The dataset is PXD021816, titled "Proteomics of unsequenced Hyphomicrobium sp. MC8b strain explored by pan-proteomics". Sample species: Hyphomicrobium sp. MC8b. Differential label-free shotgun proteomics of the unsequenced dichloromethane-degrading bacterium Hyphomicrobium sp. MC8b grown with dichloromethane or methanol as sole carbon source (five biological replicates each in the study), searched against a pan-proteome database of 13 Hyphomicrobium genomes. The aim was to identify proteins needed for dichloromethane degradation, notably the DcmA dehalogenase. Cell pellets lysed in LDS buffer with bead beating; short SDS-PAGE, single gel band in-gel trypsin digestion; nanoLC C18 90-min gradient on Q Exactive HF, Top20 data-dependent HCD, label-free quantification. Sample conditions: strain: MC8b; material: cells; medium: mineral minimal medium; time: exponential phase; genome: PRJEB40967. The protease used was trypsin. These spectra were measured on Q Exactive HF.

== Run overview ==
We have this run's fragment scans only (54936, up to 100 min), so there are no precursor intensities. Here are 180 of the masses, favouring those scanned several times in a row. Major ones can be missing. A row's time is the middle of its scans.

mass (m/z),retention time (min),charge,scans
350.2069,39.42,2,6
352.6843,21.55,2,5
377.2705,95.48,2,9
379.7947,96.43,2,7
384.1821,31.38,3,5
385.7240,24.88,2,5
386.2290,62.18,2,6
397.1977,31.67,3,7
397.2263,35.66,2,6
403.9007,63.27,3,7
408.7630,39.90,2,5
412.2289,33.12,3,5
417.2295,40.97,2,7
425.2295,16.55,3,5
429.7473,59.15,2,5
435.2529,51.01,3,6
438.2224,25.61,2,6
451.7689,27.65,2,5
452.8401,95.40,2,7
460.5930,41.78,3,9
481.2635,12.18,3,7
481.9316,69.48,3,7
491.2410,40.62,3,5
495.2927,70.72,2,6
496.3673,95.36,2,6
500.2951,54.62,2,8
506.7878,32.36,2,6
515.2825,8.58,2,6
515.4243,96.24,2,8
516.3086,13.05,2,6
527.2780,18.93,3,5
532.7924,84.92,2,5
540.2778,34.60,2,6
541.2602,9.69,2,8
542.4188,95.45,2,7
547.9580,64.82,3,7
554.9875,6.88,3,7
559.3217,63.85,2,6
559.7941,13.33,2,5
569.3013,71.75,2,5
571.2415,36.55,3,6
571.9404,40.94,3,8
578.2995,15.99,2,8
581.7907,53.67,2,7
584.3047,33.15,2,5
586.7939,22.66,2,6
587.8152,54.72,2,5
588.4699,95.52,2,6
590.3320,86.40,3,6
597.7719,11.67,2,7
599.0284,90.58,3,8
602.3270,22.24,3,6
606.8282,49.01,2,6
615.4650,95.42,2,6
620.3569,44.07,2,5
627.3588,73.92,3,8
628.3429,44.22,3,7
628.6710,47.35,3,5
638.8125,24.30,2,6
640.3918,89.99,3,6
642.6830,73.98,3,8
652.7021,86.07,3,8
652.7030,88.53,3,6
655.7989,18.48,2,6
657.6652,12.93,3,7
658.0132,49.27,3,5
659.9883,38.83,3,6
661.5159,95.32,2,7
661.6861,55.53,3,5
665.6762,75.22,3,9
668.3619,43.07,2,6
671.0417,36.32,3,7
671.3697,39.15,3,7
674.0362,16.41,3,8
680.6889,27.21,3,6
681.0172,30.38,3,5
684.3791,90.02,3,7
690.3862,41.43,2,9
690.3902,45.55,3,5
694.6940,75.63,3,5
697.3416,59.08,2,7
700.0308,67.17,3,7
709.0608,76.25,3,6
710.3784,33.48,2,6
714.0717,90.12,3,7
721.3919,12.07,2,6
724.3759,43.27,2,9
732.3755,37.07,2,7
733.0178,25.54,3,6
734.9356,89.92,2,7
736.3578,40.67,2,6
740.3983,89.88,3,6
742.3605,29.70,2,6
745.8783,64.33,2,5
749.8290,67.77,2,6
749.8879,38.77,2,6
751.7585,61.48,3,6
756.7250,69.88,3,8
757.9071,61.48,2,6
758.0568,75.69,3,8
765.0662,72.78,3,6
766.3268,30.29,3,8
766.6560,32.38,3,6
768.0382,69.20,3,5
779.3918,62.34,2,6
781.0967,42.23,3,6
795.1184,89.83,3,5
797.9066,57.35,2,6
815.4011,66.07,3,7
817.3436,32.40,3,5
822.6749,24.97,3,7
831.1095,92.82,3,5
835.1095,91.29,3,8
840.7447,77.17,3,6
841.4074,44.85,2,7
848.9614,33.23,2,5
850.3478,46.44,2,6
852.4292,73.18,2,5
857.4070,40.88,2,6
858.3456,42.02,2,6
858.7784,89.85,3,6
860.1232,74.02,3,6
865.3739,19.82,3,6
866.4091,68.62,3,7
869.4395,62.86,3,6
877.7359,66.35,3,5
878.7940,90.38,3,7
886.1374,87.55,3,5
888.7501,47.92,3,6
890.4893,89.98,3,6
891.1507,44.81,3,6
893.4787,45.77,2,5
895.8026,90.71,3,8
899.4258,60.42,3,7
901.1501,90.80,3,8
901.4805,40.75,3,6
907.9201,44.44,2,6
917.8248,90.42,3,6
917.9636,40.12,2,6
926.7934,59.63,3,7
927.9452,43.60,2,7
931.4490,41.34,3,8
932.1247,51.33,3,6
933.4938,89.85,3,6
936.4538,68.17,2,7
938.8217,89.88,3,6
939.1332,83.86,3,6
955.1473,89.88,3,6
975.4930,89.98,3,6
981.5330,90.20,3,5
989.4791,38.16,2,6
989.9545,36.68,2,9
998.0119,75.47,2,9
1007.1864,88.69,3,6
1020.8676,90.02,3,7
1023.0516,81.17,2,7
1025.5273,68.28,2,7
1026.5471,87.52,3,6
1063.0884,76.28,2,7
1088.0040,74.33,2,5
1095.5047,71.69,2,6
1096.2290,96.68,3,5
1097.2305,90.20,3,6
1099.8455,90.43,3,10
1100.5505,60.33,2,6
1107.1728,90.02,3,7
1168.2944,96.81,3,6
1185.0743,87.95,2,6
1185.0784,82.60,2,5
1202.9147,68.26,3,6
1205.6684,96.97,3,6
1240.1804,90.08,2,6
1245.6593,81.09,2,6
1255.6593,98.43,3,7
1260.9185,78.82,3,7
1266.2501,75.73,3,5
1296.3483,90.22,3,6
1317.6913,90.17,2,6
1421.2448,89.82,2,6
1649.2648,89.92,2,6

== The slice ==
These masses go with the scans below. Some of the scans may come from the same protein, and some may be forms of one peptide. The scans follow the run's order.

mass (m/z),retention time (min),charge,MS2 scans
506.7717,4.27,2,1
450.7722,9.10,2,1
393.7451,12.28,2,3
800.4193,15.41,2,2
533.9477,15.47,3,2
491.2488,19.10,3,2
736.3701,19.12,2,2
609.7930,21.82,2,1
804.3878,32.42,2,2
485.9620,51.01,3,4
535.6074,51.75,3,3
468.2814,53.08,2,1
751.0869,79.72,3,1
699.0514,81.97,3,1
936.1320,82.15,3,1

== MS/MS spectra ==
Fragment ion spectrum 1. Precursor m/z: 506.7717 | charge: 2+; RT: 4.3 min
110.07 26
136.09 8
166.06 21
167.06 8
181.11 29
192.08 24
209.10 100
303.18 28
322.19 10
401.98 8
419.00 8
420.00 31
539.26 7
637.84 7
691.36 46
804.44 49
Assignment: AHIMKEQR
Posterior probability: 0.90
Explained peaks: imm H (110.07) | a2 (181.11) | b2 (209.10) | y2 (303.18) | b3 (322.19) | y5 (691.36) | y6 (804.44)

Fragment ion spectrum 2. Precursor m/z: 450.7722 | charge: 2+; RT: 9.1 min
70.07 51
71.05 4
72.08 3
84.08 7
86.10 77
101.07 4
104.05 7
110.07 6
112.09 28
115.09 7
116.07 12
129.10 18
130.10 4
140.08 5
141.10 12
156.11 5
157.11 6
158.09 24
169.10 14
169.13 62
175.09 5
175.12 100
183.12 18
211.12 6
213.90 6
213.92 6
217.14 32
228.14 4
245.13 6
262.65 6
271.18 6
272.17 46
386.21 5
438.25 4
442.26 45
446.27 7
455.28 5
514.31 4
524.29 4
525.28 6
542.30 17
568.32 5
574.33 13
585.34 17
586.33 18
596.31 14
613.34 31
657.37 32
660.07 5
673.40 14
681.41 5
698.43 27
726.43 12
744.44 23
Assignment: RAVQSALR
Posterior probability: 0.99
Explained peaks: imm V (72.08) | imm L/I (86.10) | imm Q (101.07) | imm R-17 (112.09) | y1-18 (157.11) | y1-17 (158.09) | y1 (175.12) | b2-17 (211.12) | b4^2 (228.14) | b5-18^2 (262.65) | y2-17 (271.18) | int AVQS (386.21) | b4-17 (438.25) | precursor-17^2 (442.26) | y4 (446.27) | b4 (455.28) | a5 (514.31) | b5-18 (524.29) | b5-17 (525.28) | b5 (542.30) | y5 (574.33) | a6 (585.34) | b6-17 (596.31) | b6 (613.34) | y6 (673.40) | a7 (698.43) | b7 (726.43) | y7 (744.44)

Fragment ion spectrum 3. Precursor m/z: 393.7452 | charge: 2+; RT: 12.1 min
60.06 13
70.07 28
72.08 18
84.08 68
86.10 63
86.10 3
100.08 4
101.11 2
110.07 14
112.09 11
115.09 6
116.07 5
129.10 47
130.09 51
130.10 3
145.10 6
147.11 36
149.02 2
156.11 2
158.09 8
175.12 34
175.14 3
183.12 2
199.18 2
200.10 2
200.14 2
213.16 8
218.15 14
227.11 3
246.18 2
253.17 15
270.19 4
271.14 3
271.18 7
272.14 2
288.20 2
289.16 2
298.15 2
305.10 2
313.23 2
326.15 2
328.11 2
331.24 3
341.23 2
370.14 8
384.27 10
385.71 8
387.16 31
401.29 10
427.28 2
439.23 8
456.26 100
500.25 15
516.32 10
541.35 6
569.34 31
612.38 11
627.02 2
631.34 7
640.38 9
Assignment: LRADLAK
Posterior probability: 0.95
Explained peaks: imm K-17 (84.08) | imm L/I (86.10) | imm K (101.11) | imm R-17 (112.09) | y1-18 (129.10) | y1-17 (130.09) | y1 (147.11) | y2-18 (200.14) | y2 (218.15) | b2-17 (253.17) | b2 (270.19) | a3 (313.23) | y3 (331.24) | b3 (341.23) | b4-17 (439.23) | b4 (456.26) | a5 (541.35) | b5 (569.34) | a6 (612.38) | b6 (640.38)

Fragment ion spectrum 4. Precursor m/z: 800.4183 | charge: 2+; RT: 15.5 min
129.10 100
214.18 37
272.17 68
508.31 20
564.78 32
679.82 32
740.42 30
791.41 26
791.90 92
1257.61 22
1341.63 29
Assignment: KLTEMQESGAPRPR
Posterior probability: 0.90
Explained peaks: y2 (272.17) | y4-17 (508.31) | y10^2 (564.78) | y12^2 (679.82) | y7 (740.42) | precursor-18^2 (791.41) | precursor-17^2 (791.90) | y11 (1257.61) | y12-17 (1341.63)

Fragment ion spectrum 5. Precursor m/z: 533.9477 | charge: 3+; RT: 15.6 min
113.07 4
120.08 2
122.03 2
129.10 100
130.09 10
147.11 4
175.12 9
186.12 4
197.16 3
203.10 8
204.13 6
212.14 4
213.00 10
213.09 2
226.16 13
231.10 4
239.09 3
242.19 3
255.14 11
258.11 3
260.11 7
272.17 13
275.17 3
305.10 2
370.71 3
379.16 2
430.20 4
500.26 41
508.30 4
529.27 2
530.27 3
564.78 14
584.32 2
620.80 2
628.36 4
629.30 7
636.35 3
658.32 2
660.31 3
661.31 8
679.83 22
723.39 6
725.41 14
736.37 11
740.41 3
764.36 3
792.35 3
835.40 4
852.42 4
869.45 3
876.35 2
Same neutral mass as scan 4, at another charge and at about the same time. The peaks in common include scan 4's y2, y7, y10^2 and y12^2.
Assignment: KLTEMQESGAPRPR
Posterior probability: 0.99
Explained peaks: y1 (175.12) | b2 (242.19) | y2-17 (255.14) | y2 (272.17) | y7^2 (370.71) | y4-17 (508.30) | y10^2 (564.78) | y11^2 (629.30) | y6-17 (636.35) | y12^2 (679.83) | y7-17 (723.39) | y13^2 (736.37) | y7 (740.41) | y8-17 (852.42) | y8 (869.45)
Likely interfering peptide: RGTDVMMAGK, charge 2, m/z 533.26; its peaks: y1 (147.11) | y2 (204.13) | y3 (275.17) | b4 (430.20) | b5 (529.27) | b6 (660.31)

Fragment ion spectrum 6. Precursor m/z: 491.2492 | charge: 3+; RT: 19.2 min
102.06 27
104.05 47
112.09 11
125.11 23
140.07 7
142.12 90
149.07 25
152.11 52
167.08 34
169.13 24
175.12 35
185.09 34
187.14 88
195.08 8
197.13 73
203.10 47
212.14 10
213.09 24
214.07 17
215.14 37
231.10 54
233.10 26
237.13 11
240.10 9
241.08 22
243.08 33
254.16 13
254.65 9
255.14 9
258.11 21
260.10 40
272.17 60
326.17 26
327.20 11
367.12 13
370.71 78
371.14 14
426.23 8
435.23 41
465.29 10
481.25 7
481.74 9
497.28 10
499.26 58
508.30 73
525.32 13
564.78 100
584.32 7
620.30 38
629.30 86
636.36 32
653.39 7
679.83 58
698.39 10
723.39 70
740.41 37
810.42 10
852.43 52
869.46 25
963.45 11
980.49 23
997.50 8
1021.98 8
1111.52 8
Against scan 5, the neutral mass is about 128.10 Da lighter. Recurring here: scan 5's y1, y2, y7, y7^2, y8, y10^2, y11^2 and y12^2.
Assignment: LTEMQESGAPRPR
Posterior probability: 0.99
Explained peaks: imm E (102.06) | imm M (104.05) | imm R-17 (112.09) | y1 (175.12) | a2 (187.14) | b2-18 (197.13) | int TE-28 (203.10) | int TE-18 (213.09) | b2 (215.14) | int TE (231.10) | int QE-18 (240.10) | y2-18 (254.16) | y4-17^2 (254.65) | y2-17 (255.14) | int QE (258.11) | int MQ (260.10) | y2 (272.17) | b3-18 (326.17) | y6^2 (327.20) | y7^2 (370.71) | y8-18^2 (426.23) | y8^2 (435.23) | y9^2 (499.26) | y4-17 (508.30) | y4 (525.32) | y10^2 (564.78) | y11-18^2 (620.30) | y11^2 (629.30) | y6-17 (636.36) | y6 (653.39) | y12^2 (679.83) | y7-17 (723.39) | y7 (740.41) | y8-17 (852.43) | y8 (869.46) | y9-17 (980.49) | y10-17 (1111.52)

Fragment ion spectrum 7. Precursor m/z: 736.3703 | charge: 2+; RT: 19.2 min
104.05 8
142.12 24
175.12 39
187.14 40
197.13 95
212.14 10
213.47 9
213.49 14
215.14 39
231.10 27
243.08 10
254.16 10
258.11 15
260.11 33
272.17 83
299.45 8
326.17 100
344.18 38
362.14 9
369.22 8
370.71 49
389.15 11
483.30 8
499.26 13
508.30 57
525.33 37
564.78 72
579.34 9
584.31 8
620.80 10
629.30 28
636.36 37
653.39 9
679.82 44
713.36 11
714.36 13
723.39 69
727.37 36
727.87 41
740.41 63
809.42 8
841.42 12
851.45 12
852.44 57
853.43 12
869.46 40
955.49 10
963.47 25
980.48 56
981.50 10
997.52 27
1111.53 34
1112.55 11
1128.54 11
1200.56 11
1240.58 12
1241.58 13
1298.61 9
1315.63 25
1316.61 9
Same neutral mass as scan 6, at another charge and at about the same time. Recurring here: that scan's y6, y7, y7^2, y8, y9^2, y10^2, y11^2 and y12^2.
Assignment: LTEMQESGAPRPR
Posterior probability: 0.99
Explained peaks: imm M (104.05) | y1 (175.12) | a2 (187.14) | b2-18 (197.13) | b2 (215.14) | int TE (231.10) | y2-18 (254.16) | int QE (258.11) | int MQ (260.11) | y2 (272.17) | b3-18 (326.17) | b3 (344.18) | int TEM (362.14) | y7^2 (370.71) | int EMQ (389.15) | y9^2 (499.26) | y4-17 (508.30) | y4 (525.33) | y10^2 (564.78) | y5-17 (579.34) | y11-17^2 (620.80) | y11^2 (629.30) | y6-17 (636.36) | y6 (653.39) | y12^2 (679.82) | y7-17 (723.39) | precursor-18^2 (727.37) | precursor-18^2 13C (727.87) | y7 (740.41) | y8-18 (851.45) | y8-17 (852.44) | y8 (869.46) | y9-17 (980.48) | y9 (997.52) | y10-17 (1111.53) | y10 (1128.54) | b11 (1200.56) | y11-17 (1240.58) | y11-17 13C (1241.58)

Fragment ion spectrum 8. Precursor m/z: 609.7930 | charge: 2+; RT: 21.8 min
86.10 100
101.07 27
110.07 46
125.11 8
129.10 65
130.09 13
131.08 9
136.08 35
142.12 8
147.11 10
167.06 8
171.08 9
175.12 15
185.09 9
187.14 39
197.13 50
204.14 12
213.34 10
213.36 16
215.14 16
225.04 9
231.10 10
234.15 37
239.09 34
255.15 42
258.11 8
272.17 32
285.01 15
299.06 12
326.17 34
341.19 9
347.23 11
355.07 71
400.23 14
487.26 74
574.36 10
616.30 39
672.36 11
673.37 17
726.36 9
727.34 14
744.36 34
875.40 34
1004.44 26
Relative to scan 6, the neutral mass is about 253.15 Da lighter. Recurring here: scan 6's b2, y1 and y2. Moved by the same mass: scan 6's y6 to 400.23 (y4 here), y7 to 487.26 (y5 here), y8 to 616.30 (y6 here).
Assignment: LTEMQESGAPR
Posterior probability: 0.99
Explained peaks: imm L/I (86.10) | imm Q (101.07) | y1 (175.12) | a2 (187.14) | b2-18 (197.13) | b2 (215.14) | int TE (231.10) | y2-17 (255.15) | int QE (258.11) | y2 (272.17) | b3-18 (326.17) | y4 (400.23) | y5 (487.26) | y6 (616.30) | y7-18 (726.36) | y7-17 (727.34) | y7 (744.36) | y8 (875.40) | y9 (1004.44)

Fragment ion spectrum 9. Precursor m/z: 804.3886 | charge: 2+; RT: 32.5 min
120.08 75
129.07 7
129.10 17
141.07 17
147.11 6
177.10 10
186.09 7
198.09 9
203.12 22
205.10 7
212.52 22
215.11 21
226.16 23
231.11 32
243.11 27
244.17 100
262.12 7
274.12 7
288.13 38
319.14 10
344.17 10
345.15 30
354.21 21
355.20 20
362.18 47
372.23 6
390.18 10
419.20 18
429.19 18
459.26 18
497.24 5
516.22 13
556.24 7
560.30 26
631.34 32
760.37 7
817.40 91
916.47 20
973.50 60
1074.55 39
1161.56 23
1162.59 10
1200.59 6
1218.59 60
Assignment: not identified

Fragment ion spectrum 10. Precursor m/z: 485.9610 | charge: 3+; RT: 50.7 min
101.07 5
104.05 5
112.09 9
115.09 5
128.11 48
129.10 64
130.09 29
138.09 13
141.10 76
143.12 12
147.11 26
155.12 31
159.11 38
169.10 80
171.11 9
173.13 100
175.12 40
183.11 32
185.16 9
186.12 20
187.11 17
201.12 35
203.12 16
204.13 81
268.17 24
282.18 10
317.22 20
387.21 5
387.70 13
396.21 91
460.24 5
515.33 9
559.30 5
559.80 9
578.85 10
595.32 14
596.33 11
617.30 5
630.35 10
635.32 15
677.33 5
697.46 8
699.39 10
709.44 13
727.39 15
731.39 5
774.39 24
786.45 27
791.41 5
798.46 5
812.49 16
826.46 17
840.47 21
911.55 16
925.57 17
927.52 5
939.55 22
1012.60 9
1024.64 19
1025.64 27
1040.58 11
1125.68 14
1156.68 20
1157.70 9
Assignment: VTVMTARPGILIGK
Posterior probability: 0.99
Explained peaks: imm M (104.05) | imm R-17 (112.09) | y1-18 (129.10) | y1-17 (130.09) | y1 (147.11) | y3^2 (159.11) | a2 (173.13) | b2-18 (183.11) | y2-18 (186.12) | y2-17 (187.11) | b2 (201.12) | y2 (204.13) | int PGI (268.17) | b3-18 (282.18) | y3 (317.22) | int MTAR (460.24) | y11^2 (578.85) | y7 (697.46) | y10 (1025.64) | y11 (1156.68)

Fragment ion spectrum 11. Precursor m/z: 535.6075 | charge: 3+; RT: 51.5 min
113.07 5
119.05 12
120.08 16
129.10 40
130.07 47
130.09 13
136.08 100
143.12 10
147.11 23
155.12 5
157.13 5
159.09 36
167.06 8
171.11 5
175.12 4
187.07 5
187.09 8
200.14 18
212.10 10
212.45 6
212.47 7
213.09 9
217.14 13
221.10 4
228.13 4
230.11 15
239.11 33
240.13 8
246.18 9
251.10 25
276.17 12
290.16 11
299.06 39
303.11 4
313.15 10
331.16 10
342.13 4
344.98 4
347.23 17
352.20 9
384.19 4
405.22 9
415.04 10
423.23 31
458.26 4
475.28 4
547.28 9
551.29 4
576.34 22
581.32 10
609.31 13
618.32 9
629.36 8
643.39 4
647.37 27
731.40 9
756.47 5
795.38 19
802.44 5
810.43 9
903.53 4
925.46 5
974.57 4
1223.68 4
Assignment: no reliable match

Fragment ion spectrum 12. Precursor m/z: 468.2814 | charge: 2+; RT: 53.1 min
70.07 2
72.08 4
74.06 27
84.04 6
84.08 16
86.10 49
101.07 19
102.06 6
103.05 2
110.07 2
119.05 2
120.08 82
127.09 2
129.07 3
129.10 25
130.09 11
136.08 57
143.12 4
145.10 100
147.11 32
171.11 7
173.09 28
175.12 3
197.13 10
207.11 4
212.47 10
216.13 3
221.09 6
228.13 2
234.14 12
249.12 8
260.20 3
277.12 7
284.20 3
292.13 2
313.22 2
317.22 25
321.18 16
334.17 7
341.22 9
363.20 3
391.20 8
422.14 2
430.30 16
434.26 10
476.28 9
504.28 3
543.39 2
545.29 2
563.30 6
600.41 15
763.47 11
Assignment: TAYGIIGIK
Posterior probability: 0.99
Explained peaks: a1 (74.06) | imm K-17 (84.08) | imm L/I (86.10) | y1-18 (129.10) | y1-17 (130.09) | imm Y (136.08) | int GI-28 (143.12) | a2 (145.10) | y1 (147.11) | int GI (171.11) | b2 (173.09) | int YG (221.09) | y2 (260.20) | int GII (284.20) | int AYG (292.13) | y3 (317.22) | int YGI (334.17) | int GIIG (341.22) | y4 (430.30) | y5 (543.39) | y6 (600.41) | y7 (763.47)

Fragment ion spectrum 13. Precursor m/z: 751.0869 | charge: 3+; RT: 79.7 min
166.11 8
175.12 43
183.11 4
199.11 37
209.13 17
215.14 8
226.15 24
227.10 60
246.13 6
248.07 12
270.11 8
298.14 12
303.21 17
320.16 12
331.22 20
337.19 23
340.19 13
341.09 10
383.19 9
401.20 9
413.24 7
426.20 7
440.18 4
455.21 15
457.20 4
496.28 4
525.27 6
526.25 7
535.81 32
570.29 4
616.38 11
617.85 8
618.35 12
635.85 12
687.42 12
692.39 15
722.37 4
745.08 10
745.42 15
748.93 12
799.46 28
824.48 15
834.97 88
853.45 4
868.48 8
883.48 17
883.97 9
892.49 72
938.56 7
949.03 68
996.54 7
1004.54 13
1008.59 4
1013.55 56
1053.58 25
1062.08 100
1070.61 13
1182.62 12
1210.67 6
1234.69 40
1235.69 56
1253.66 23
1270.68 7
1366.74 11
Assignment: KPEIDATLIAEGIAQQLERR
Posterior probability: 0.99
Explained peaks: y2^2 (166.11) | y1 (175.12) | int PE-28 (199.11) | b2-17 (209.13) | int TL (215.14) | b2 (226.15) | int PE (227.10) | y2 (331.22) | b3-18 (337.19) | int PEI (340.19) | int IDAT (401.20) | int PEID (455.21) | int PEIDA (526.25) | y9^2 (535.81) | y11^2 (635.85) | y12^2 (692.39) | precursor-18^3 (745.08) | precursor-17^3 (745.42) | y13^2 (748.93) | y14^2 (799.46) | y15^2 (834.97) | b8 (868.48) | y7-17 (883.48) | y16-17^2 (883.97) | y16^2 (892.49) | y17^2 (949.03) | y18-18^2 (1004.54) | y18^2 (1013.55) | y9-17 (1053.58) | y19^2 (1062.08) | y9 (1070.61) | y10-17 (1182.62) | y11-17 (1253.66) | y11 (1270.68) | y12-17 (1366.74)

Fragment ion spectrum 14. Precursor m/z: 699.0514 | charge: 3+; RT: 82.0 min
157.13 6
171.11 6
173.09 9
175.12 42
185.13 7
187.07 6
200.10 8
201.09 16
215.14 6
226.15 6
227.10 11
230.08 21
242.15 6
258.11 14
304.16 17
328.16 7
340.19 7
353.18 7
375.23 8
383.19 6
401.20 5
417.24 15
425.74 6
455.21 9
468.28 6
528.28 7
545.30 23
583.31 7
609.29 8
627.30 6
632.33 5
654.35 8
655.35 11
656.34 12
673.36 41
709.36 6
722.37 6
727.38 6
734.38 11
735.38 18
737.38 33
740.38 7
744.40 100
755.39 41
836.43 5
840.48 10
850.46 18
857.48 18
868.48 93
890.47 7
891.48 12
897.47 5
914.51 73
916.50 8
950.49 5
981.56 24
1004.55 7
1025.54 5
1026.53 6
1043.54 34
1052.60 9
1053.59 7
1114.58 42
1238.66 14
Compared with scan 13, the neutral mass is about 156.11 Da lighter. The peaks in common include that scan's b2, b8 and y1. Shifted by that mass: that scan's y9 to 914.51 (y8 here), y11 to 1114.58 (y10 here).
Assignment: KPEIDATLIAEGIAQQLER
Posterior probability: 0.99
Explained peaks: int IA-28 (157.13) | int GI (171.11) | int AT (173.09) | y1 (175.12) | int IA (185.13) | int DA (187.07) | int AQ (200.10) | int AE (201.09) | int TL (215.14) | b2 (226.15) | int PE (227.10) | int QL (242.15) | int AEG (258.11) | y2 (304.16) | int PEI (340.19) | int IDAT (401.20) | y3 (417.24) | b8-18^2 (425.74) | int PEID (455.21) | b4 (468.28) | y4-17 (528.28) | y4 (545.30) | b5 (583.31) | y5-18 (655.35) | y5-17 (656.34) | y5 (673.36) | y6-17 (727.38) | b7-18 (737.38) | y6 (744.40) | b7 (755.39) | a8 (840.48) | b8-18 (850.46) | y7 (857.48) | b8 (868.48) | y8-17 (897.47) | y8 (914.51) | b9 (981.56) | y9-18 (1025.54) | y9-17 (1026.53) | y9 (1043.54) | b10 (1052.60) | y10 (1114.58) | b12 (1238.66)

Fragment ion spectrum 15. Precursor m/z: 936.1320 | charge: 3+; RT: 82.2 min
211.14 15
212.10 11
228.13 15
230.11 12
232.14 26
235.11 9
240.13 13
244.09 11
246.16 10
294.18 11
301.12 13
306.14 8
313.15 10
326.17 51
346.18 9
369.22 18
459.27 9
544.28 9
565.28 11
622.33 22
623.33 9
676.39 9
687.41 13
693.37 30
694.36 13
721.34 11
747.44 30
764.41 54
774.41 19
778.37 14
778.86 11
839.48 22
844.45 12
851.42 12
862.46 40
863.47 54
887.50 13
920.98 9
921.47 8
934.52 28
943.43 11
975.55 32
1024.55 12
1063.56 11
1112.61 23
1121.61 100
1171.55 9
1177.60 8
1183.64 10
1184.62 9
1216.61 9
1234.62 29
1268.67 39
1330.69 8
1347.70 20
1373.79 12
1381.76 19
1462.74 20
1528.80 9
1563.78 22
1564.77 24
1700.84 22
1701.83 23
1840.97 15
Assignment: GATPLDFAYAVHTDVGNEAIAAYINGR
Posterior probability: 0.90
Explained peaks: b3-18 (212.10) | b3 (230.11) | y2 (232.14) | int GNE (301.12) | int AYA (306.14) | int PLD (326.17) | y3 (346.18) | y4 (459.27) | int PLDFA (544.28) | y5 (622.33) | y6 (693.37) | b14-18^2 (721.34) | y7 (764.41) | y13-17 (1330.69) | y13 (1347.70) | y14 (1462.74) | y15 (1563.78) | y16 (1700.84)
Likely interfering peptide: INEGYYDLPNTFLFPHLGSAAIEAR, charge 3, m/z 936.80; its peaks: b2 (228.13) | y2 (246.16) | y8 (774.41) | y9 (887.50) | y10 (1024.55) | y11 (1121.61) | y12 (1268.67) | y13 (1381.76) | y17 (1840.97)

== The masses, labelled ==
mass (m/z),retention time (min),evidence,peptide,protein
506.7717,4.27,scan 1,AHIMKEQR,rpsC
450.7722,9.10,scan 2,RAVQSALR,rpsC
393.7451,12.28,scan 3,LRADLAK,rpsC
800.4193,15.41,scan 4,KLTEMQESGAPRPR,rpsC
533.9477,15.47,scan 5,KLTEMQESGAPRPR,rpsC
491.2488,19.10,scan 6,LTEMQESGAPRPR,rpsC
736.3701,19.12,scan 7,LTEMQESGAPRPR,rpsC
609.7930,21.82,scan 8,LTEMQESGAPR,rpsC
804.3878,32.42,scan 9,unknown,-
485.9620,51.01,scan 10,VTVMTARPGILIGK,rpsC
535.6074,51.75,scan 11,unknown,-
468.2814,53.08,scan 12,TAYGIIGIK,rpsC
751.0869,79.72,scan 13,KPEIDATLIAEGIAQQLERR,rpsC
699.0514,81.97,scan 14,KPEIDATLIAEGIAQQLER,rpsC
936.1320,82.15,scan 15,GATPLDFAYAVHTDVGNEAIAAYINGR,-

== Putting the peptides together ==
- Scans 1, 2, 3, 4, 5, 6, 7, 8, 10, 12, 13 and 14: 10 peptides of Small ribosomal subunit protein uS3 (rpsC, A0A1I7NCT6, Hyphomicrobium facile). These scans cover residues 41-48, 66-79, 87-93, 108-127, 136-143, 191-199 and 218-231 of its 280 residues.